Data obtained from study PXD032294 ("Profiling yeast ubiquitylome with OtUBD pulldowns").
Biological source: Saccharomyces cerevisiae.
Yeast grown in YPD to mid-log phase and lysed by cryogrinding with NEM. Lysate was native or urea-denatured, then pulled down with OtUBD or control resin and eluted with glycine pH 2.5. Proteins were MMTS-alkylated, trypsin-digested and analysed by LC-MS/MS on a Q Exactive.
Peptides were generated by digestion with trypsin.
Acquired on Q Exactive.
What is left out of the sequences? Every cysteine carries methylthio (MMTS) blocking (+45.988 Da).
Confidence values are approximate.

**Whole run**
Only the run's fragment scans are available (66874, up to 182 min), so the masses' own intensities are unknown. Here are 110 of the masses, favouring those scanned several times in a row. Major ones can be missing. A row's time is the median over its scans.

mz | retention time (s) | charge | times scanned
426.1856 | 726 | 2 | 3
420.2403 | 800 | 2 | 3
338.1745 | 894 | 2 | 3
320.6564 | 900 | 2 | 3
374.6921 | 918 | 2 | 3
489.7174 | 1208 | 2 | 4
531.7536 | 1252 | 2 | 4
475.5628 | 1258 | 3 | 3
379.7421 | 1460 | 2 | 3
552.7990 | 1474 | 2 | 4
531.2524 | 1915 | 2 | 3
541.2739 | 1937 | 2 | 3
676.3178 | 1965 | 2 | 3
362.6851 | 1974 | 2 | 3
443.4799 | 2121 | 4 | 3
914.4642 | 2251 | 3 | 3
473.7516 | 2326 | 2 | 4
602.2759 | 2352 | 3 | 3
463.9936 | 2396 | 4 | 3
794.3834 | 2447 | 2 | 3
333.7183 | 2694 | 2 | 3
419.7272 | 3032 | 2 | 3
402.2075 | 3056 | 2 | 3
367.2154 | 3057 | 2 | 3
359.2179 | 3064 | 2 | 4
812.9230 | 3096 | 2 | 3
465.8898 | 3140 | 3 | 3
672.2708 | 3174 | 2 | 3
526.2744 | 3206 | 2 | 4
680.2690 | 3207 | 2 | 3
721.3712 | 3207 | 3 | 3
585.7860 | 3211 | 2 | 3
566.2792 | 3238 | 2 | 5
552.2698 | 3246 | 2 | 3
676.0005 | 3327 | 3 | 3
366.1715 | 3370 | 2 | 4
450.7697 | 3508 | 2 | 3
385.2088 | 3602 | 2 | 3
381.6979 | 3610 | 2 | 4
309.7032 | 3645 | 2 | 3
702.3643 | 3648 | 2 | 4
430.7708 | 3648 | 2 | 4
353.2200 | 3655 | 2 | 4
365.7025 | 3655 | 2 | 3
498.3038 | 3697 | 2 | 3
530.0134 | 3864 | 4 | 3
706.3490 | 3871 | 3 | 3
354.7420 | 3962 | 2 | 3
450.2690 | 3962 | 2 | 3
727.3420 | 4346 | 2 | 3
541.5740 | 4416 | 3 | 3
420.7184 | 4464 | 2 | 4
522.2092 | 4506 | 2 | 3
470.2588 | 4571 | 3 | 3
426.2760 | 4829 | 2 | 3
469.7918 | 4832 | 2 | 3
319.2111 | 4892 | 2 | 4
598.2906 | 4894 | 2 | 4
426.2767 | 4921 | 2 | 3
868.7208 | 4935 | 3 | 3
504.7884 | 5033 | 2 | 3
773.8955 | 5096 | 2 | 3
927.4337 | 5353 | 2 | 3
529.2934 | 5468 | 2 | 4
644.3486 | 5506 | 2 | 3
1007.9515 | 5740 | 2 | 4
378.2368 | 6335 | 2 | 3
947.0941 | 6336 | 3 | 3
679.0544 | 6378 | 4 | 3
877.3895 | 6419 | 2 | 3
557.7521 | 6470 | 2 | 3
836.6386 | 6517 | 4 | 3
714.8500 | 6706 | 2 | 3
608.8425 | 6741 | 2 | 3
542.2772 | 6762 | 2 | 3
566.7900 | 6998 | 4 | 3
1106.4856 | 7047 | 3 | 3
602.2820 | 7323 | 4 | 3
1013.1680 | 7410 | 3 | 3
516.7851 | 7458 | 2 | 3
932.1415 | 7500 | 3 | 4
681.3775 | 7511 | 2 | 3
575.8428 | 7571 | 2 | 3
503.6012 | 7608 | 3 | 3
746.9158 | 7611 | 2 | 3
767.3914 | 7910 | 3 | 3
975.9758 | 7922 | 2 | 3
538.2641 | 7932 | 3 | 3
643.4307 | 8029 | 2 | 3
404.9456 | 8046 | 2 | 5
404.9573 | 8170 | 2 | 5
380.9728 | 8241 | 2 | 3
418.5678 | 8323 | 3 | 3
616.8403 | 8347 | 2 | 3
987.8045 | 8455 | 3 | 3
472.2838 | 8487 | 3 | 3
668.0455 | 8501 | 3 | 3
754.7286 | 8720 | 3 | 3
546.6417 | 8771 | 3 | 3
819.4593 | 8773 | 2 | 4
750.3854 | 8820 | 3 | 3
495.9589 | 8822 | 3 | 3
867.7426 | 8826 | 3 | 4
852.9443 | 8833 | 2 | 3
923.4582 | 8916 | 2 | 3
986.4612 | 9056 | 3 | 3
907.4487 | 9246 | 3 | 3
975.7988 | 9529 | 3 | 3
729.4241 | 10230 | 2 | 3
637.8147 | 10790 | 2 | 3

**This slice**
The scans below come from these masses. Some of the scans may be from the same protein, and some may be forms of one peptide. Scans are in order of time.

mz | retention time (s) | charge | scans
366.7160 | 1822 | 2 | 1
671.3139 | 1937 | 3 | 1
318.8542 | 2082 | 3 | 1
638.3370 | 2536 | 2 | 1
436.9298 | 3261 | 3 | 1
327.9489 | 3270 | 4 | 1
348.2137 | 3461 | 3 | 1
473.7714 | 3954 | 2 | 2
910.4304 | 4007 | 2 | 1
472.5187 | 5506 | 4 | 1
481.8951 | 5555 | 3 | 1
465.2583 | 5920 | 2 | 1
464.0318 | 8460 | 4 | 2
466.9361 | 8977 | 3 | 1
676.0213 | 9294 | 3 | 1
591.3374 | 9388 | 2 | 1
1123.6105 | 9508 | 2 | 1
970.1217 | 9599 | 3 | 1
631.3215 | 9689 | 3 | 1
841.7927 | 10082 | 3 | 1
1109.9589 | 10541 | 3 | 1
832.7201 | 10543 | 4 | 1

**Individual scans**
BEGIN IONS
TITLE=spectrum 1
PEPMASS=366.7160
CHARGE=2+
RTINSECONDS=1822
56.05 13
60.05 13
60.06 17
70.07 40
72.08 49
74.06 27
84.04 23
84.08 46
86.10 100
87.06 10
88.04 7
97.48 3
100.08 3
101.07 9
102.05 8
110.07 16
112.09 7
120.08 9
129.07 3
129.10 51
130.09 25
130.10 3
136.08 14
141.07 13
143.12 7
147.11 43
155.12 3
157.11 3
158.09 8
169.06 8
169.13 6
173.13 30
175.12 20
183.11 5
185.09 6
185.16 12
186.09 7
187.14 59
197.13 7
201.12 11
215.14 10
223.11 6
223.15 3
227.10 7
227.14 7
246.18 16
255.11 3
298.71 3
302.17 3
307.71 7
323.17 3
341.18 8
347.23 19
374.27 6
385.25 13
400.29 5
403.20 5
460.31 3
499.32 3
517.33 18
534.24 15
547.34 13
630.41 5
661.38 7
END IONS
Proposed peptides:
  ANSITVK	99%
Protein: Meiotic sister-chromatid recombination protein 3 (MSC3, Q05812)
Peak identities:
| m/z | ion |
|---|---|
| 86.10 | immonium L/I |
| 129.10 | y1-H2O |
| 72.08 | immonium V |
| 84.08 | immonium K-NH3 |
| 147.11 | y1 |
| 74.06 | immonium T |
| 130.09 | y1-NH3 |
| 347.23 | y3 |
| 246.18 | y2 |
| 547.34 | y5 |
| 60.05 | immonium S |
| 87.06 | immonium N |
| 169.06 | b2-NH3 |
| 158.09 | a2 |
| 186.09 | b2 |
| 661.38 | y6 |
| 255.11 | b3-H2O |
| 302.17 | int(SIT) |
| 460.31 | y4 |

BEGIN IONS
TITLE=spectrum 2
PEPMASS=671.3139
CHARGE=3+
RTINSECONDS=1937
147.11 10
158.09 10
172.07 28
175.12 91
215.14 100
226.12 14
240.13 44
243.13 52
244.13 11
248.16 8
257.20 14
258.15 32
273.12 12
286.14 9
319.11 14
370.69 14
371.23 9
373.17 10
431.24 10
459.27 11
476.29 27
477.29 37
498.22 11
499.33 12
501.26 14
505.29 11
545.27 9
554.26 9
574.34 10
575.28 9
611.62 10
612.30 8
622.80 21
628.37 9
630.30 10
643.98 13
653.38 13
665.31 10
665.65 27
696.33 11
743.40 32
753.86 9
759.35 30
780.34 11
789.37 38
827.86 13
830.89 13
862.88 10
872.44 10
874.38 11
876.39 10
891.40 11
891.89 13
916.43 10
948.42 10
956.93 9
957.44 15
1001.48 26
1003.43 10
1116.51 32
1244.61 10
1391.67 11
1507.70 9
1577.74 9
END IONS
Proposed peptides: no confident match

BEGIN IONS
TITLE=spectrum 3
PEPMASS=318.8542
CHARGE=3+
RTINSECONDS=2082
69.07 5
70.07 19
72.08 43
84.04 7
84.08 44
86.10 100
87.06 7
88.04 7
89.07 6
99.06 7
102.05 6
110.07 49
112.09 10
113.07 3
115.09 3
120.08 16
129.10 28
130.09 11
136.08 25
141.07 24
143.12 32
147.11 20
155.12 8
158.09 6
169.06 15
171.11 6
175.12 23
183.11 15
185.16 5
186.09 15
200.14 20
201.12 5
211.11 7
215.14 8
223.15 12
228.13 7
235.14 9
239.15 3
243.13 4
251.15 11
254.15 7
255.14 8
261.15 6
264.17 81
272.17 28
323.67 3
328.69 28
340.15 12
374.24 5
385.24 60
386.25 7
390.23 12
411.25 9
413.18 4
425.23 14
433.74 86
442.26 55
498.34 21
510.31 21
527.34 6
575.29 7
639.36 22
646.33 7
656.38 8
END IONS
Proposed peptides:
  ANIEVRPR	99%
Protein: Trehalose-phosphatase (TPS2, P31688)
Peak identities:
| m/z | ion |
|---|---|
| 86.10 | immonium L/I |
| 433.74 | y7-NH3^2+ |
| 264.17 | y4^2+ |
| 385.24 | y6^2+ |
| 442.26 | y7^2+ |
| 72.08 | immonium V |
| 272.17 | y2 |
| 328.69 | y5^2+ |
| 175.12 | y1 |
| 639.36 | y5-NH3 |
| 510.31 | y4-NH3 |
| 200.14 | int(NI-CO) |
| 70.07 | immonium P |
| 186.09 | b2 |
| 169.06 | b2-NH3 |
| 112.09 | immonium R-NH3 |
| 411.25 | y3-NH3 |
| 215.14 | int(IE-CO) |
| 656.38 | y5 |
| 255.14 | y2-NH3 |
| 84.04 | immonium E-H2O |
| 228.13 | int(NI) |
| 87.06 | immonium N |
| 527.34 | y4 |
| 158.09 | a2 |
| 102.05 | immonium E |
| 243.13 | int(IE) |

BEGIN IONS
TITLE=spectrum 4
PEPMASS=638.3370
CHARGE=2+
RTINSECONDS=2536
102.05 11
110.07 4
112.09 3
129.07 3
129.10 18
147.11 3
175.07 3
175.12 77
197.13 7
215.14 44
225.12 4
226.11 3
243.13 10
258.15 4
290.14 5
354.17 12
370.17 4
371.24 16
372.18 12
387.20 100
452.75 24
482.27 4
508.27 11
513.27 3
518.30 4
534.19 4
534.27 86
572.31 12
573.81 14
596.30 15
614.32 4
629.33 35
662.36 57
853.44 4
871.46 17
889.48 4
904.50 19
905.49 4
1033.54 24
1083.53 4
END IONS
Proposed peptides:
  ELEK(gg)KFPDR	90%
Protein: Small ribosomal subunit protein eS7B (RPS7B, P48164)
Peak identities:
| m/z | ion |
|---|---|
| 387.20 | y3 |
| 534.27 | y4 |
| 175.12 | y1 |
| 662.36 | y5 |
| 215.14 | a2 |
| 629.33 | p-H2O^2+ |
| 1033.54 | y7 |
| 452.75 | y6^2+ |
| 904.50 | y6 |
| 871.46 | b6-H2O |
| 371.24 | int(K(gg)K) |
| 596.30 | b4-H2O |
| 573.81 | y8^2+ |
| 372.18 | int(EK(gg)) |
| 102.05 | a1 |
| 508.27 | y7-H2O^2+ |
| 243.13 | b2 |
| 290.14 | y2 |
| 889.48 | b6 |
| 1083.53 | b8-H2O |
| 518.30 | int(K(gg)KF) |
| 225.12 | b2-H2O |
| 370.17 | y3-NH3 |
| 614.32 | b4 |
| 112.09 | immonium R-NH3 |

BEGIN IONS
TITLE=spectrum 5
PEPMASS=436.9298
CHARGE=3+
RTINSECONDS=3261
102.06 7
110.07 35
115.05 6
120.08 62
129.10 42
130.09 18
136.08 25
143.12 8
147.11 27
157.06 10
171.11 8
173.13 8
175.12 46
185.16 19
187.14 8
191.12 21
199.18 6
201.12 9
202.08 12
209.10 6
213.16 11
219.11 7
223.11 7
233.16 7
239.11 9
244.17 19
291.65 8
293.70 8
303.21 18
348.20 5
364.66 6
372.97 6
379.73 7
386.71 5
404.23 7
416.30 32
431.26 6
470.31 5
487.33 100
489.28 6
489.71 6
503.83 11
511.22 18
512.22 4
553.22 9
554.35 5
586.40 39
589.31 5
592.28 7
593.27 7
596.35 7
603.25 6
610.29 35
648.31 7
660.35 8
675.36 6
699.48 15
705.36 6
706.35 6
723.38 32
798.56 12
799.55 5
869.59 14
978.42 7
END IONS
Proposed peptides:
  SNTHAVLVALKR	99%
Protein: Proteasome subunit alpha type-6 (PRE5, P40302)
Peak identities:
| m/z | ion |
|---|---|
| 487.33 | y4 |
| 175.12 | y1 |
| 586.40 | y5 |
| 610.29 | b6 |
| 110.07 | immonium H |
| 416.30 | y3 |
| 723.38 | b7 |
| 244.17 | y4^2+ |
| 185.16 | int(VL-CO) |
| 511.22 | b5 |
| 303.21 | y2 |
| 699.48 | y6 |
| 869.59 | y8 |
| 798.56 | y7 |
| 202.08 | b2 |
| 503.83 | y9^2+ |
| 213.16 | int(VL) |
| 239.11 | int(TH) |
| 143.12 | int(AV-CO) |
| 171.11 | int(AV) |
| 293.70 | y5^2+ |
| 593.27 | b6-NH3 |
| 592.28 | b6-H2O |
| 209.10 | int(HA) |
| 706.35 | b7-NH3 |
| 705.36 | b7-H2O |
| 554.35 | y10^2+ |
| 470.31 | y4-NH3 |

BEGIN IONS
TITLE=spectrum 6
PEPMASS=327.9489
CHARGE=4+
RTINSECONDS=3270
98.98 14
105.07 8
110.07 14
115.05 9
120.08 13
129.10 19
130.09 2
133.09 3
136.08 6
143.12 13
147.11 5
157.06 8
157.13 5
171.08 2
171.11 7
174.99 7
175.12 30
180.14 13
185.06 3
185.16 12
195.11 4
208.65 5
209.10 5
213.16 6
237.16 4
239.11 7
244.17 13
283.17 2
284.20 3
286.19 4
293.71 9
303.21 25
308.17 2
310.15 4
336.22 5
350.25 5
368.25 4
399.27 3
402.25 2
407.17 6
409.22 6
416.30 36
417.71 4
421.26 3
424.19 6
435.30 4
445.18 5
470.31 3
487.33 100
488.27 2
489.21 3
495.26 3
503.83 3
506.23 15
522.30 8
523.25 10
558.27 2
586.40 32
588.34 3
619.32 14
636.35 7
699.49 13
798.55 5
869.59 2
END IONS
Same neutral mass as scan 5, in a different charge state and at about the same time. Shared peaks include scan 5's y4, y4^2+, y5, y5^2+, y6, y7, y8 and y9^2+.
Proposed peptides:
  SNTHAVLVALKR	99%
Protein: Proteasome subunit alpha type-6 (PRE5, P40302)
Peak identities:
| m/z | ion |
|---|---|
| 487.33 | y4 |
| 416.30 | y3 |
| 586.40 | y5 |
| 175.12 | y1 |
| 303.21 | y2 |
| 110.07 | immonium H |
| 143.12 | int(AV-CO) |
| 699.49 | y6 |
| 244.17 | y4^2+ |
| 185.16 | int(VL-CO) |
| 293.71 | y5^2+ |
| 239.11 | int(TH) |
| 171.11 | int(AV) |
| 424.19 | int(NTHA) |
| 409.22 | int(THAV) |
| 213.16 | int(VL) |
| 350.25 | y6^2+ |
| 209.10 | int(HA) |
| 208.65 | y3^2+ |
| 336.22 | y9^3+ |
| 798.55 | y7 |
| 435.30 | y8^2+ |
| 310.15 | int(THA) |
| 286.19 | y2-NH3 |
| 470.31 | y4-NH3 |
| 399.27 | y3-NH3 |
| 284.20 | int(AVL) |
| 503.83 | y9^2+ |
| 421.26 | int(HAVL) |
| 185.06 | b2-NH3 |
| 308.17 | int(HAV) |
| 869.59 | y8 |

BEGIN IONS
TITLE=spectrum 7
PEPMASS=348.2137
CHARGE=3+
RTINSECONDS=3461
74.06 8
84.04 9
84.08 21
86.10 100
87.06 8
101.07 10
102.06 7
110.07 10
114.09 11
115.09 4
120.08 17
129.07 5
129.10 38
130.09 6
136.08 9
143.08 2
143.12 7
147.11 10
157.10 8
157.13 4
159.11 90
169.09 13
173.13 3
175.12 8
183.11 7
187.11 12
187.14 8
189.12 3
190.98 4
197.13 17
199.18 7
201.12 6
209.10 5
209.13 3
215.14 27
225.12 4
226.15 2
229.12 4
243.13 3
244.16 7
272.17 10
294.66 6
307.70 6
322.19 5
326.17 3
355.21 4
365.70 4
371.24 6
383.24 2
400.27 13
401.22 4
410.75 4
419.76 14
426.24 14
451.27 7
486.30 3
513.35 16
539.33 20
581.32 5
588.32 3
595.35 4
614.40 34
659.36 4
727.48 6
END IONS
Proposed peptides:
  SVELTIRPK	99%
Protein: Protein LOT5 (LOT5, P34234)
Peak identities:
| m/z | ion |
|---|---|
| 86.10 | immonium L/I |
| 159.11 | a2 |
| 129.10 | y1-H2O |
| 614.40 | y5 |
| 215.14 | int(LT) |
| 84.08 | immonium K-NH3 |
| 197.13 | int(LT-H2O) |
| 513.35 | y4 |
| 419.76 | y7-H2O^2+ |
| 400.27 | y3 |
| 187.11 | b2 |
| 147.11 | y1 |
| 84.04 | immonium E-H2O |
| 74.06 | y1^2+ |
| 187.14 | int(LT-CO) |
| 244.16 | y2 |
| 102.06 | immonium E |
| 371.24 | int(TIR) |
| 130.09 | y1-NH3 |
| 307.70 | y5^2+ |
| 201.12 | int(VE-CO) |
| 727.48 | y6 |
| 225.12 | int(EL-H2O) |
| 229.12 | int(VE) |
| 243.13 | int(EL) |
| 226.15 | y2-H2O |
| 383.24 | y3-NH3 |

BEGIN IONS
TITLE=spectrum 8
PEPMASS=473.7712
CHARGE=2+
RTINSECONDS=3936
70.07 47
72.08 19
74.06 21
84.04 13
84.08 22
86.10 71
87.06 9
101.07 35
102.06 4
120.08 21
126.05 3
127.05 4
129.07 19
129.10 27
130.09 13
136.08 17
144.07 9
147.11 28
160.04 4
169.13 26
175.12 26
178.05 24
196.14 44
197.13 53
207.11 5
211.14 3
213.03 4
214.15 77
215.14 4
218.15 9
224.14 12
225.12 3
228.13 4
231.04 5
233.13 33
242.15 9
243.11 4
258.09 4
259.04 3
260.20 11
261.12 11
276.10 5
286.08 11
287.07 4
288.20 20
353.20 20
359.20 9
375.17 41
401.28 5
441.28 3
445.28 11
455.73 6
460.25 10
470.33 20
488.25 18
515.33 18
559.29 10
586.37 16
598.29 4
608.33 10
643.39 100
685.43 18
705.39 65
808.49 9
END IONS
Proposed peptides:
  QIPYNIAK	99%
Protein: Mitochondrial phosphate carrier protein (MIR1, P23641)
Peak identities:
| m/z | ion |
|---|---|
| 214.15 | a2 |
| 86.10 | immonium L/I |
| 705.39 | y6 |
| 70.07 | immonium P |
| 375.17 | int(PYN) |
| 101.07 | a1 |
| 147.11 | y1 |
| 129.10 | y1-H2O |
| 84.08 | immonium K-NH3 |
| 353.20 | y6^2+ |
| 136.08 | immonium Y |
| 130.09 | y1-NH3 |
| 84.04 | immonium Q-NH3 |
| 224.14 | b2-H2O |
| 445.28 | y4 |
| 608.33 | y5 |
| 559.29 | int(PYNIA) |
| 218.15 | y2 |
| 87.06 | immonium N |
| 242.15 | b2 |
| 598.29 | b5-H2O |
| 225.12 | b2-NH3 |

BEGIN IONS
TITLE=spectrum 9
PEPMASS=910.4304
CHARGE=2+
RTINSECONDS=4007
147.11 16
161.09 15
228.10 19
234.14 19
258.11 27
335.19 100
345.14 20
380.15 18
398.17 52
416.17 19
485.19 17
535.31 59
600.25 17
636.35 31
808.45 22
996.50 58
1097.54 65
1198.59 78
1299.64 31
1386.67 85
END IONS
Proposed peptides:
  STSSASTTTSSWTTVTSK	99%
Protein: Protein SMY2 (SMY2, P32909)
Peak identities:
| m/z | ion |
|---|---|
| 335.19 | y3 |
| 1386.67 | y13 |
| 1198.59 | y11 |
| 1097.54 | y10 |
| 535.31 | y5 |
| 996.50 | y9 |
| 1299.64 | y12 |
| 636.35 | y6 |
| 258.11 | b3-H2O |
| 345.14 | b4-H2O |
| 416.17 | b5-H2O |
| 234.14 | y2 |
| 147.11 | y1 |
| 161.09 | a2 |

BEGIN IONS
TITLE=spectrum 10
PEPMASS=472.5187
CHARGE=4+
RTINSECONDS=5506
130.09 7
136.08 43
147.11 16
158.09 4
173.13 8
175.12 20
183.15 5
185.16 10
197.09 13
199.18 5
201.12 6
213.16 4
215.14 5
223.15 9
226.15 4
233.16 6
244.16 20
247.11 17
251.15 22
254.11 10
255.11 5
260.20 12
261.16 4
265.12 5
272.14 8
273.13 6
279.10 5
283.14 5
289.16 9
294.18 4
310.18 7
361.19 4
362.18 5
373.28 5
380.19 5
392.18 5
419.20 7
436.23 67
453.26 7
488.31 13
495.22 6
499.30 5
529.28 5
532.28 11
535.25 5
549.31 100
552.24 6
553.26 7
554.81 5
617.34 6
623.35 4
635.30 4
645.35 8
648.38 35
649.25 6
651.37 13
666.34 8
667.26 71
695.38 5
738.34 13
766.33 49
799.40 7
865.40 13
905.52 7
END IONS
Proposed peptides:
  KMTPALNRPVLLENYK	90%
Protein: Trehalose-phosphatase (TPS2, P31688)
Peak identities:
| m/z | ion |
|---|---|
| 136.08 | immonium Y |
| 147.11 | y1 |
| 666.34 | y5 |
| 553.26 | y4 |
| 130.09 | y1-NH3 |
| 310.18 | y2 |
| 529.28 | b5 |
| 535.25 | y4-H2O |
| 554.81 | b10^2+ |
| 623.35 | y10^2+ |
| 361.19 | b3 |
Looks chimeric with: HLEDGDVVLFNR (3+, m/z 471.91): y1 175.12, b2 251.15, y2 289.16, b3 380.19, y3 436.23, b4 495.22, y4 549.31, b5 552.24, y5 648.38, b6 667.26, b7 766.33, b8 865.40

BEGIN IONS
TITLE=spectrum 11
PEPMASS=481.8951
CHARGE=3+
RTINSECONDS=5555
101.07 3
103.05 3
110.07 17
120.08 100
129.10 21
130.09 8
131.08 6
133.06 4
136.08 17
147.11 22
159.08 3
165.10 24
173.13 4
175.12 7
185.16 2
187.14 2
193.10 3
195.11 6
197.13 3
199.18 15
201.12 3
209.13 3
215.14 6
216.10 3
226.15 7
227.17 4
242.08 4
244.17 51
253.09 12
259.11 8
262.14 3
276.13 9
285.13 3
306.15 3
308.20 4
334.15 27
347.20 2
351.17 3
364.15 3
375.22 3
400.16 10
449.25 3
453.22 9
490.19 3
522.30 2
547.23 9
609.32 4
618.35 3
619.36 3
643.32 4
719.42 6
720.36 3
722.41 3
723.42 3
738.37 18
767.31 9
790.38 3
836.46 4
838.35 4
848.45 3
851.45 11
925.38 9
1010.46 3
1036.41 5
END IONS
Proposed peptides:
  FQSAGYFFHDPK	99%
Protein: 4-aminobutyrate aminotransferase (UGA1, P17649)
Peak identities:
| m/z | ion |
|---|---|
| 120.08 | immonium F |
| 244.17 | y2 |
| 147.11 | y1 |
| 129.10 | y1-H2O |
| 136.08 | immonium Y |
| 110.07 | immonium H |
| 253.09 | int(HD) |
| 400.16 | int(FHD) |
| 547.23 | int(FFHD) |
| 276.13 | b2 |
| 130.09 | y1-NH3 |
| 259.11 | b2-NH3 |
| 226.15 | y2-H2O |
| 131.08 | int(SA-CO) |
| 643.32 | y5 |
| 1010.46 | y8 |
| 101.07 | immonium Q |
| 790.38 | y6 |
| 216.10 | int(QS) |
| 285.13 | int(FH) |
| 159.08 | int(SA) |
Looks chimeric with: ILESFIDK (2+, m/z 482.77): b2 227.17, y2 262.14, y3 375.22, y5 609.32, y6 738.37, y7 851.45

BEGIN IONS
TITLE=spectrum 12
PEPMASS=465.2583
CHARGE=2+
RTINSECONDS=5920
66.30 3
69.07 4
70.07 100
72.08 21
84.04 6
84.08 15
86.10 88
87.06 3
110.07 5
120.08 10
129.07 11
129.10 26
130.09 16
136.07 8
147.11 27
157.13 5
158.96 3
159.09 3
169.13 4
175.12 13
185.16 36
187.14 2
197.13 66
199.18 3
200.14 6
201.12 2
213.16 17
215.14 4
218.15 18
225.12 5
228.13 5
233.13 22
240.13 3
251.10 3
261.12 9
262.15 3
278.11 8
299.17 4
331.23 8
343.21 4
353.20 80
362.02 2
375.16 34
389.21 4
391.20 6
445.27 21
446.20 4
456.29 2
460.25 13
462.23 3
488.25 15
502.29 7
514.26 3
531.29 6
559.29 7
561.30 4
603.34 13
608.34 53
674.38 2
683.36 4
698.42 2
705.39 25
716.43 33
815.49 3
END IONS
Relative to scan 8, this peptide measures about 17.03 Da lighter. Recurring here: that scan's y1, y2, y4, y5, y6 and y6^2+. Shifted by that mass: scan 8's b2 to 225.12.
Proposed peptides:
  (pyro)-QIPYNIAK	99%
Protein: Mitochondrial phosphate carrier protein (MIR1, P23641)
Peak identities:
| m/z | ion |
|---|---|
| 70.07 | immonium P |
| 86.10 | immonium L/I |
| 353.20 | y6^2+ |
| 197.13 | a2 |
| 608.34 | y5 |
| 375.16 | int(PYN) |
| 147.11 | y1 |
| 129.10 | y1-H2O |
| 705.39 | y6 |
| 233.13 | int(PY-CO) |
| 445.27 | y4 |
| 218.15 | y2 |
| 130.09 | y1-NH3 |
| 488.25 | int(IPYN) |
| 84.08 | immonium K-NH3 |
| 261.12 | int(PY) |
| 136.07 | immonium Y |
| 331.23 | y3 |
| 278.11 | int(YN) |
| 559.29 | int(PYNIA) |
| 200.14 | y2-H2O |
| 391.20 | int(YNI) |
| 84.04 | a1 |
| 228.13 | int(NI) |
| 225.12 | b2 |
| 299.17 | int(NIA) |
| 87.06 | immonium N |
| 462.23 | int(YNIA) |
| 201.12 | y2-NH3 |

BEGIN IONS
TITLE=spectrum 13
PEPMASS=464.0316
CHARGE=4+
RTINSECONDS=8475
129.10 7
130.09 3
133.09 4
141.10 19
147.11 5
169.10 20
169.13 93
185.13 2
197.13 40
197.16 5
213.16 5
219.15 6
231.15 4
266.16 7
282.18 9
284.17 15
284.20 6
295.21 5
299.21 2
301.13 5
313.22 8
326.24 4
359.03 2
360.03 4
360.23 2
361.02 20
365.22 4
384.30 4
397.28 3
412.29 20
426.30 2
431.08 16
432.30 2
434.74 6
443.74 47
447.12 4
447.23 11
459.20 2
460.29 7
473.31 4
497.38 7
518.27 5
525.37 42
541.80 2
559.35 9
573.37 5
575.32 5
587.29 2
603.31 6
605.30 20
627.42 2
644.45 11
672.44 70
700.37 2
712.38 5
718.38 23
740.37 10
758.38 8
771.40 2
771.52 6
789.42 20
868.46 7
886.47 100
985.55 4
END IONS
Proposed peptides:
  KALVLFVPVPALSAYHK	99%
Protein: Small ribosomal subunit protein eS7B (RPS7B, P48164)
Peak identities:
| m/z | ion |
|---|---|
| 886.47 | y8 |
| 169.13 | int(VP-CO) |
| 672.44 | b6 |
| 443.74 | y8^2+ |
| 525.37 | b5 |
| 197.13 | int(VP) |
| 718.38 | y6 |
| 605.30 | y5 |
| 169.10 | int(PA) |
| 412.29 | b4 |
| 789.42 | y7 |
| 141.10 | int(PA-CO) |
| 284.17 | y2 |
| 644.45 | a6 |
| 447.23 | y3 |
| 559.35 | b11-H2O^2+ |
| 282.18 | int(PAL) |
| 313.22 | b3 |
| 497.38 | a5 |
| 266.16 | y2-H2O |
| 868.46 | y8-H2O |
| 129.10 | y1-H2O |
| 603.31 | int(PALSAY) |
| 771.52 | b7 |
| 434.74 | y8-H2O^2+ |
| 284.20 | int(ALV) |
| 295.21 | b3-H2O |
| 147.11 | y1 |
| 518.27 | y4 |
| 213.16 | int(LV) |
| 301.13 | int(YH) |
| 473.31 | int(LVLF) |
| 326.24 | int(LVL) |
| 365.22 | int(PVPA) |
| 985.55 | y9 |
| 384.30 | a4 |
| 130.09 | y1-NH3 |
| 397.28 | int(ALVL) |
| 185.13 | int(AL) |
| 360.23 | int(VLF) |
| 700.37 | y6-H2O |
| 541.80 | y10^2+ |
| 587.29 | y5-H2O |
| 459.20 | int(SAYH) |

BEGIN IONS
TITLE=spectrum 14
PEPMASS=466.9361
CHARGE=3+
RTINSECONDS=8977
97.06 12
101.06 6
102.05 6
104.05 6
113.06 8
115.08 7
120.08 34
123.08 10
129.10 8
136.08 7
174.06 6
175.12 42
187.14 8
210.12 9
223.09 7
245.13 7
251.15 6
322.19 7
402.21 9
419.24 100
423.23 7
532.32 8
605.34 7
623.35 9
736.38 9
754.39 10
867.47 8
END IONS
Proposed peptides:
  TALHLSMLIPFR	99%
Protein: ERAD-associated E3 ubiquitin-protein ligase HRD1 (HRD1, Q08109)
Peak identities:
| m/z | ion |
|---|---|
| 419.24 | y3 |
| 175.12 | y1 |
| 120.08 | immonium F |
| 754.39 | b7 |
| 210.12 | y3^2+ |
| 736.38 | b7-H2O |
| 623.35 | b6 |
| 402.21 | y3-NH3 |
| 867.47 | b8 |
| 532.32 | y4 |
| 605.34 | b6-H2O |
| 423.23 | b4 |
| 322.19 | y2 |
| 245.13 | int(ML) |
| 251.15 | int(LH) |
| 104.05 | immonium M |

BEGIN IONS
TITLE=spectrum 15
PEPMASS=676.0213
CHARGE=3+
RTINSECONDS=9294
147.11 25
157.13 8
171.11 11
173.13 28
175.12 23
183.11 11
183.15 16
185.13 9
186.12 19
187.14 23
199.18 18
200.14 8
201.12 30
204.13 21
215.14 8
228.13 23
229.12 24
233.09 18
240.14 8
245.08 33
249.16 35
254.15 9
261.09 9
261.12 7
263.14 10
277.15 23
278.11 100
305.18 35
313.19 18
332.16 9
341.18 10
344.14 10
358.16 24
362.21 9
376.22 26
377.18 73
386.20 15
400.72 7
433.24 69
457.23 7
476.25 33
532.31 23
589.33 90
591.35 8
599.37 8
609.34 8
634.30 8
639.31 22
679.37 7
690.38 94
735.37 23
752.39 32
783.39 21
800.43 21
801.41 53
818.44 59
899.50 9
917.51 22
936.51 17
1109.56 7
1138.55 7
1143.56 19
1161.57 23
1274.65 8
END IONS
Proposed peptides:
  YNVVYIIDEVQTGVGATGK	99%
Protein: 4-aminobutyrate aminotransferase (UGA1, P17649)
Peak identities:
| m/z | ion |
|---|---|
| 278.11 | b2 |
| 690.38 | y8 |
| 589.33 | y7 |
| 377.18 | b3 |
| 433.24 | y5 |
| 818.44 | y9 |
| 801.41 | y9-NH3 |
| 305.18 | y3 |
| 249.16 | int(YI-CO) |
| 245.08 | int(DE) |
| 476.25 | b4 |
| 752.39 | b6 |
| 201.12 | int(ID-CO) |
| 376.22 | y4 |
| 147.11 | y1 |
| 358.16 | int(IDE) |
| 229.12 | int(ID) |
| 1161.57 | y12 |
| 228.13 | int(VQ) |
| 532.31 | y6 |
| 735.37 | b6-NH3 |
| 277.15 | int(YI) |
| 917.51 | y10 |
| 639.31 | b5 |
| 800.43 | y9-H2O |
| 204.13 | y2 |
| 186.12 | y2-H2O |
| 1143.56 | y12-H2O |
| 313.19 | int(NVV) |
| 386.20 | int(VQTG) |
| 344.14 | int(DEV) |
| 263.14 | int(VY) |
| 899.50 | y10-H2O |
| 362.21 | int(VVY) |
| 261.09 | b2-NH3 |
| 1274.65 | y13 |
| 200.14 | int(VQ-CO) |
| 457.23 | int(IDEV) |
| 400.72 | y9-H2O^2+ |
| 1109.56 | b9 |

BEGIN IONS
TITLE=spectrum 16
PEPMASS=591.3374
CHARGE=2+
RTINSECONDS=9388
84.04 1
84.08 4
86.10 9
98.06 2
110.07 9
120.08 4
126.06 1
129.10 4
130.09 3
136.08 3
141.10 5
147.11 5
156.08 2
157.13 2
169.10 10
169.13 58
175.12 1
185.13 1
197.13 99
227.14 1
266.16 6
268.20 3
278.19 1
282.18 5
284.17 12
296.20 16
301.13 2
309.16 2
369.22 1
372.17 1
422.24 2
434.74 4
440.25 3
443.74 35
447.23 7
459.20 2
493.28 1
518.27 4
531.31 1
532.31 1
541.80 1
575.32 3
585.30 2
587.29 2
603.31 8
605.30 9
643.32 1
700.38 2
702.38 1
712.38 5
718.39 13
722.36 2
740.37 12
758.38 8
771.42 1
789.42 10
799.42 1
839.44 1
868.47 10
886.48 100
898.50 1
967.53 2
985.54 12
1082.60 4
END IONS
Compared with scan 13, the neutral mass is about 671.44 Da lighter. Shared peaks include scan 13's y4, y5, y6, y7, y8, y8^2+, y9 and y10^2+.
Proposed peptides:
  VPVPALSAYHK	99%
Protein: Small ribosomal subunit protein eS7B (RPS7B, P48164)
Peak identities:
| m/z | ion |
|---|---|
| 886.48 | y8 |
| 197.13 | b2 |
| 169.13 | a2 |
| 443.74 | y8^2+ |
| 296.20 | b3 |
| 718.39 | y6 |
| 284.17 | y2 |
| 985.54 | y9 |
| 789.42 | y7 |
| 169.10 | int(PA) |
| 868.47 | y8-H2O |
| 605.30 | y5 |
| 110.07 | immonium H |
| 86.10 | immonium L/I |
| 603.31 | int(PALSAY) |
| 447.23 | y3 |
| 266.16 | y2-H2O |
| 282.18 | int(PAL) |
| 141.10 | int(PA-CO) |
| 147.11 | y1 |
| 84.08 | immonium K-NH3 |
| 129.10 | y1-H2O |
| 1082.60 | y10 |
| 518.27 | y4 |
| 434.74 | y8-H2O^2+ |
| 440.25 | int(PALSA) |
| 268.20 | a3 |
| 130.09 | y1-NH3 |
| 136.08 | immonium Y |
| 301.13 | int(YH) |
| 700.38 | y6-H2O |
| 587.29 | y5-H2O |
| 459.20 | int(SAYH) |
| 157.13 | int(AL-CO) |
| 967.53 | y9-H2O |
| 278.19 | b3-H2O |
| 185.13 | int(AL) |
| 771.42 | y7-H2O |
| 541.80 | y10^2+ |
| 369.22 | int(PALS) |
| 493.28 | y9^2+ |
| 898.50 | b9 |
| 372.17 | int(AYH) |

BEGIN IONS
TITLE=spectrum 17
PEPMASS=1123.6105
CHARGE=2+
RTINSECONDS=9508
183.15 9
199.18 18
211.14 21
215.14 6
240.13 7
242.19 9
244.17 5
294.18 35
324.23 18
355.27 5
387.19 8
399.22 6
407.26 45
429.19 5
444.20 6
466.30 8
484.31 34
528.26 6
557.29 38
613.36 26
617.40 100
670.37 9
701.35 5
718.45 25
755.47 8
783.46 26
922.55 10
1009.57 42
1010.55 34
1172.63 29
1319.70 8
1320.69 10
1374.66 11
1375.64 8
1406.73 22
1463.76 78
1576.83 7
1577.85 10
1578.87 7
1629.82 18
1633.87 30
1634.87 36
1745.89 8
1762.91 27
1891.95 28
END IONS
Proposed peptides:
  ILKEEGIGSFYSGFTPILFK	99%
Protein: Mitochondrial phosphate carrier protein (MIR1, P23641)
Peak identities:
| m/z | ion |
|---|---|
| 617.40 | y5 |
| 1463.76 | y13 |
| 407.26 | y3 |
| 1009.57 | y9 |
| 1634.87 | y15 13C |
| 294.18 | y2 |
| 484.31 | b4 |
| 1633.87 | y15 |
| 1172.63 | y10 |
| 1891.95 | y17 |
| 1762.91 | y16 |
| 613.36 | b5 |
| 783.46 | b7 |
| 718.45 | y6 |
| 1406.73 | y12 |
| 211.14 | int(PI) |
| 199.18 | a2 |
| 324.23 | int(PIL) |
| 1629.82 | b15 |
| 922.55 | y8 |
| 1320.69 | y11 13C |
| 1577.85 | y14 13C |
| 670.37 | b6 |
| 183.15 | int(PI-CO) |
| 242.19 | int(LK) |
| 1745.89 | y16-NH3 |
| 755.47 | a7 |
| 466.30 | b4-H2O |
| 1319.70 | y11 |
| 387.19 | int(KEE) |
| 1576.83 | y14 |
| 429.19 | int(EEGI) |
| 355.27 | b3 |

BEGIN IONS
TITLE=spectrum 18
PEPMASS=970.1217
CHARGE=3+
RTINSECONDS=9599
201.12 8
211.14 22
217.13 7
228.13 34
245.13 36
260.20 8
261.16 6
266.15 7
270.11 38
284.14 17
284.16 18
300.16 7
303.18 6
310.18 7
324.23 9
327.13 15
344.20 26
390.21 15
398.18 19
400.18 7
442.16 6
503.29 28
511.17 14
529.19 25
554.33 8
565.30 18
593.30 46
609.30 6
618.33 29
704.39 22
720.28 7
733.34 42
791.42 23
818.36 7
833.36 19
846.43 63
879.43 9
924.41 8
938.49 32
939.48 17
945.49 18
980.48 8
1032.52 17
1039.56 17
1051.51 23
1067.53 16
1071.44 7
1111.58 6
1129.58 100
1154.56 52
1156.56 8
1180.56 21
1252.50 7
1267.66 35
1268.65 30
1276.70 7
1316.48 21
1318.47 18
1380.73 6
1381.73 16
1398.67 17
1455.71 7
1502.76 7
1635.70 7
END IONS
Proposed peptides:
  SHM(ox)SNFLCYGNPLILSEFSGSSNVLK picked at isotope +2	90%
Protein: Trehalose-phosphatase (TPS2, P31688)
Peak identities:
| m/z | ion |
|---|---|
| 1154.56 | y11 |
| 1267.66 | y12 |
| 938.49 | y9 |
| 791.42 | y8 |
| 704.39 | y7 |
| 1316.48 | b11 |
| 833.36 | b7 |
| 1067.53 | y10 |
| 1381.73 | y13 13C |
| 260.20 | y2 |
| 720.28 | b6 |
| 1380.73 | y13 |

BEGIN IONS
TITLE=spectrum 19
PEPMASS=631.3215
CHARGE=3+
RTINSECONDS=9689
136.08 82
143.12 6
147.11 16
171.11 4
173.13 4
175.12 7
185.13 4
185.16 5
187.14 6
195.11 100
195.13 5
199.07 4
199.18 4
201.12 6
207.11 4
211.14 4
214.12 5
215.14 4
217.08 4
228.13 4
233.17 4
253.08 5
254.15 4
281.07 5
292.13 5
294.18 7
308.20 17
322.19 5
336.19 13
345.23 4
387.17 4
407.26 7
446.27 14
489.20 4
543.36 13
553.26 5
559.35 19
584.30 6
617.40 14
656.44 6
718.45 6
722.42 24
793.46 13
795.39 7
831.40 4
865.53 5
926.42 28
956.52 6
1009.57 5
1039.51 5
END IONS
Compared with scan 17, the neutral mass is about 354.26 Da lighter. The peaks in common include scan 17's y2, y3, y5, y6 and y9.
Proposed peptides:
  EEGIGSFYSGFTPILFK	90%
Protein: Mitochondrial phosphate carrier protein (MIR1, P23641)
Peak identities:
| m/z | ion |
|---|---|
| 136.08 | immonium Y |
| 147.11 | y1 |
| 617.40 | y5 |
| 294.18 | y2 |
| 407.26 | y3 |
| 718.45 | y6 |
| 1009.57 | y9 |
| 292.13 | int(GSF) |
| 228.13 | int(GIG) |

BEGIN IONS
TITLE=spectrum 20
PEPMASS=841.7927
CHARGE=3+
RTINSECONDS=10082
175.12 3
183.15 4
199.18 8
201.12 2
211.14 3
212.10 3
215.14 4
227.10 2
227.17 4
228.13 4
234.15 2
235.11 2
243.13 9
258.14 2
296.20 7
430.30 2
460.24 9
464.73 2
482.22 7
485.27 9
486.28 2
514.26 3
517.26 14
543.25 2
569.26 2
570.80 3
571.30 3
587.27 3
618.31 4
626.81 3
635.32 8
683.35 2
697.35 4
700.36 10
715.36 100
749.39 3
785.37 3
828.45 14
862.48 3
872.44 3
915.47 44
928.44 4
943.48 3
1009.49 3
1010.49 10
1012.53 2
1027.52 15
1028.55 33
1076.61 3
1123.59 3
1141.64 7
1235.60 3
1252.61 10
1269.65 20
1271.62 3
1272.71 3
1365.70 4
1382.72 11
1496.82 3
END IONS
Proposed peptides:
  LNSGITNNNVLELLLSLPTGPESK	99%
Protein: Protein SMY2 (SMY2, P32909)
Peak identities:
| m/z | ion |
|---|---|
| 715.36 | y7 |
| 915.47 | y9 |
| 1028.55 | y10 |
| 1269.65 | b12 |
| 1027.52 | b10 |
| 517.26 | y5 |
| 828.45 | y8 |
| 1382.72 | b13 |
| 1252.61 | b12-NH3 |
| 700.36 | b7 |
| 1010.49 | b10-NH3 |
| 485.27 | b5 |
| 243.13 | int(LE) |
| 460.24 | y4 |
| 199.18 | int(LL-CO) |
| 482.22 | int(PTGPE) |
| 1141.64 | y11 |
| 928.44 | b9 |
| 227.17 | int(LL) |
| 697.35 | y7-H2O |
| 215.14 | int(IT) |
| 618.31 | y6 |
| 1365.70 | b13-NH3 |
| 183.15 | int(LP-CO) |
| 228.13 | b2 |
| 211.14 | int(LP) |
| 1009.49 | b10-H2O |
| 227.10 | int(PE) |
| 201.12 | int(LS) |
| 258.14 | int(SGI) |
| 234.15 | y2 |

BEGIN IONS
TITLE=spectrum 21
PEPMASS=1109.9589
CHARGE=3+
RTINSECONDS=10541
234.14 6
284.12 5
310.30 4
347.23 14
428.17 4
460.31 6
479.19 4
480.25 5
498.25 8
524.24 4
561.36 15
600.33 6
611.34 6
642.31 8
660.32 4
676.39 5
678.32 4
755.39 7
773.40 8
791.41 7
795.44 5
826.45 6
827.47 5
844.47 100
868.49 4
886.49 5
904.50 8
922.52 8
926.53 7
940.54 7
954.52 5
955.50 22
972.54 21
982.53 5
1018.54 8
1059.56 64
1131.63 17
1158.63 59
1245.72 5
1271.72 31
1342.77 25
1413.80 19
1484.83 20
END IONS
Proposed peptides:
  LSSTSTTLLNLLSGLTAGLAAAIVSQPADTLLSK	99%
Protein: Mitochondrial phosphate carrier protein (MIR1, P23641)
Peak identities:
| m/z | ion |
|---|---|
| 844.47 | y8 |
| 1059.56 | y10 |
| 1158.63 | y11 |
| 1271.72 | y12 |
| 1342.77 | y13 |
| 955.50 | y9-NH3 |
| 972.54 | y9 |
| 1484.83 | y15 |
| 1413.80 | y14 |
| 1131.63 | b11 |
| 561.36 | y5 |
| 347.23 | y3 |
| 904.50 | b9 |
| 1018.54 | b10 |
| 773.40 | b8-H2O |
| 498.25 | int(PADTL) |
| 791.41 | b8 |
| 234.14 | y2 |
| 611.34 | int(PADTLL) |
| 460.31 | y4 |
| 886.49 | b9-H2O |
| 676.39 | y6 |
| 954.52 | y9-H2O |
| 284.12 | int(PAD) |
| 660.32 | b7-H2O |

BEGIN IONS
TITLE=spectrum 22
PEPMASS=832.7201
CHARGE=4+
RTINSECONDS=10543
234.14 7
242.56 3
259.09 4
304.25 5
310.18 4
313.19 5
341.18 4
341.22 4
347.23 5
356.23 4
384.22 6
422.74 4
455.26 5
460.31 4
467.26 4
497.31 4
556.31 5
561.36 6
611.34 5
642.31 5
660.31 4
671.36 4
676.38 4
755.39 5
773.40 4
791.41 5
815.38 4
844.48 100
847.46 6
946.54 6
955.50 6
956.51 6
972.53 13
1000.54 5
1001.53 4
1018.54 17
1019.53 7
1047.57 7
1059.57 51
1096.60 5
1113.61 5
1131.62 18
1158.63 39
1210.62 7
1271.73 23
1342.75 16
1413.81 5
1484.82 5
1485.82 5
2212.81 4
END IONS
The same neutral mass as scan 21, in a different charge state and at about the same time. The peaks in common include scan 21's y8, y9, y10, y11, y12, y13, y14 and y15.
Proposed peptides:
  LSSTSTTLLNLLSGLTAGLAAAIVSQPADTLLSK	90%
Protein: Mitochondrial phosphate carrier protein (MIR1, P23641)
Peak identities:
| m/z | ion |
|---|---|
| 844.48 | y8 |
| 1059.57 | y10 |
| 1158.63 | y11 |
| 1271.73 | y12 |
| 1131.62 | b11 |
| 1018.54 | b10 |
| 1342.75 | y13 |
| 972.53 | y9 |
| 234.14 | y2 |
| 561.36 | y5 |
| 956.51 | y9-NH3 13C |
| 955.50 | y9-NH3 |
| 313.19 | int(AGLA) |
| 1413.81 | y14 |
| 1485.82 | y15 13C |
| 1000.54 | b10-H2O |
| 1113.61 | b11-H2O |
| 347.23 | y3 |
| 611.34 | int(PADTLL) |
| 791.41 | b8 |
| 1484.82 | y15 |
| 773.40 | b8-H2O |
| 1001.53 | b10-NH3 |
| 676.38 | y6 |
| 660.31 | b7-H2O |
| 460.31 | y4 |
| 422.74 | y8^2+ |

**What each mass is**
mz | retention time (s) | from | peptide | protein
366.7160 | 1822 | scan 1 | ANSITVK | MSC3
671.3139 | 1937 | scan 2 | no label | -
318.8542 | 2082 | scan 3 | ANIEVRPR | TPS2
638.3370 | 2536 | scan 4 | ELEK(gg)KFPDR | RPS7B
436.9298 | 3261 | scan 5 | SNTHAVLVALKR | PRE5
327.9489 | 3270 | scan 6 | SNTHAVLVALKR | PRE5
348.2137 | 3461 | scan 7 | SVELTIRPK | LOT5
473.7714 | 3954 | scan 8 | QIPYNIAK | MIR1
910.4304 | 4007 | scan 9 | STSSASTTTSSWTTVTSK | SMY2
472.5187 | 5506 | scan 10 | KMTPALNRPVLLENYK | TPS2
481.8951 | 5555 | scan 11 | FQSAGYFFHDPK | UGA1
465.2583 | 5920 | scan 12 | (pyro)-QIPYNIAK | MIR1
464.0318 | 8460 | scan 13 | KALVLFVPVPALSAYHK | RPS7B
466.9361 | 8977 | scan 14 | TALHLSMLIPFR | HRD1
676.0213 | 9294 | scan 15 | YNVVYIIDEVQTGVGATGK | UGA1
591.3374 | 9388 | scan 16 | VPVPALSAYHK | RPS7B
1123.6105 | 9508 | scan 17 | ILKEEGIGSFYSGFTPILFK | MIR1
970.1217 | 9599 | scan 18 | SHM(ox)SNFLCYGNPLILSEFSGSSNVLK picked at isotope +2 | TPS2
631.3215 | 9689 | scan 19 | EEGIGSFYSGFTPILFK | MIR1
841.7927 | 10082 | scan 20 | LNSGITNNNVLELLLSLPTGPESK | SMY2
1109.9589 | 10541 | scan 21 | LSSTSTTLLNLLSGLTAGLAAAIVSQPADTLLSK | MIR1
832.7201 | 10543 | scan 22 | LSSTSTTLLNLLSGLTAGLAAAIVSQPADTLLSK | MIR1

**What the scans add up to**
- Scans 3, 10 and 18: 3 peptides of Trehalose-phosphatase (TPS2, P31688). These scans cover residues 461-486, 552-567 and 730-737 of its 896 residues.
- Scans 4, 13 and 16: 3 peptides of Small ribosomal subunit protein eS7B (RPS7B, P48164). These scans cover residues 56-72 and 80-88 of its 190 residues.
- Scans 8, 12, 17, 19, 21 and 22: 4 peptides of Mitochondrial phosphate carrier protein (MIR1, P23641). These scans cover residues 160-187 and 208-241 of its 311 residues.
- Scans 9 and 20: 2 peptides of Protein SMY2 (SMY2, P32909). These scans cover residues 575-592 and 650-673 of its 740 residues.
- Scans 11 and 15: 2 peptides of 4-aminobutyrate aminotransferase (UGA1, P17649). These scans cover residues 288-306 and 328-339 of its 471 residues.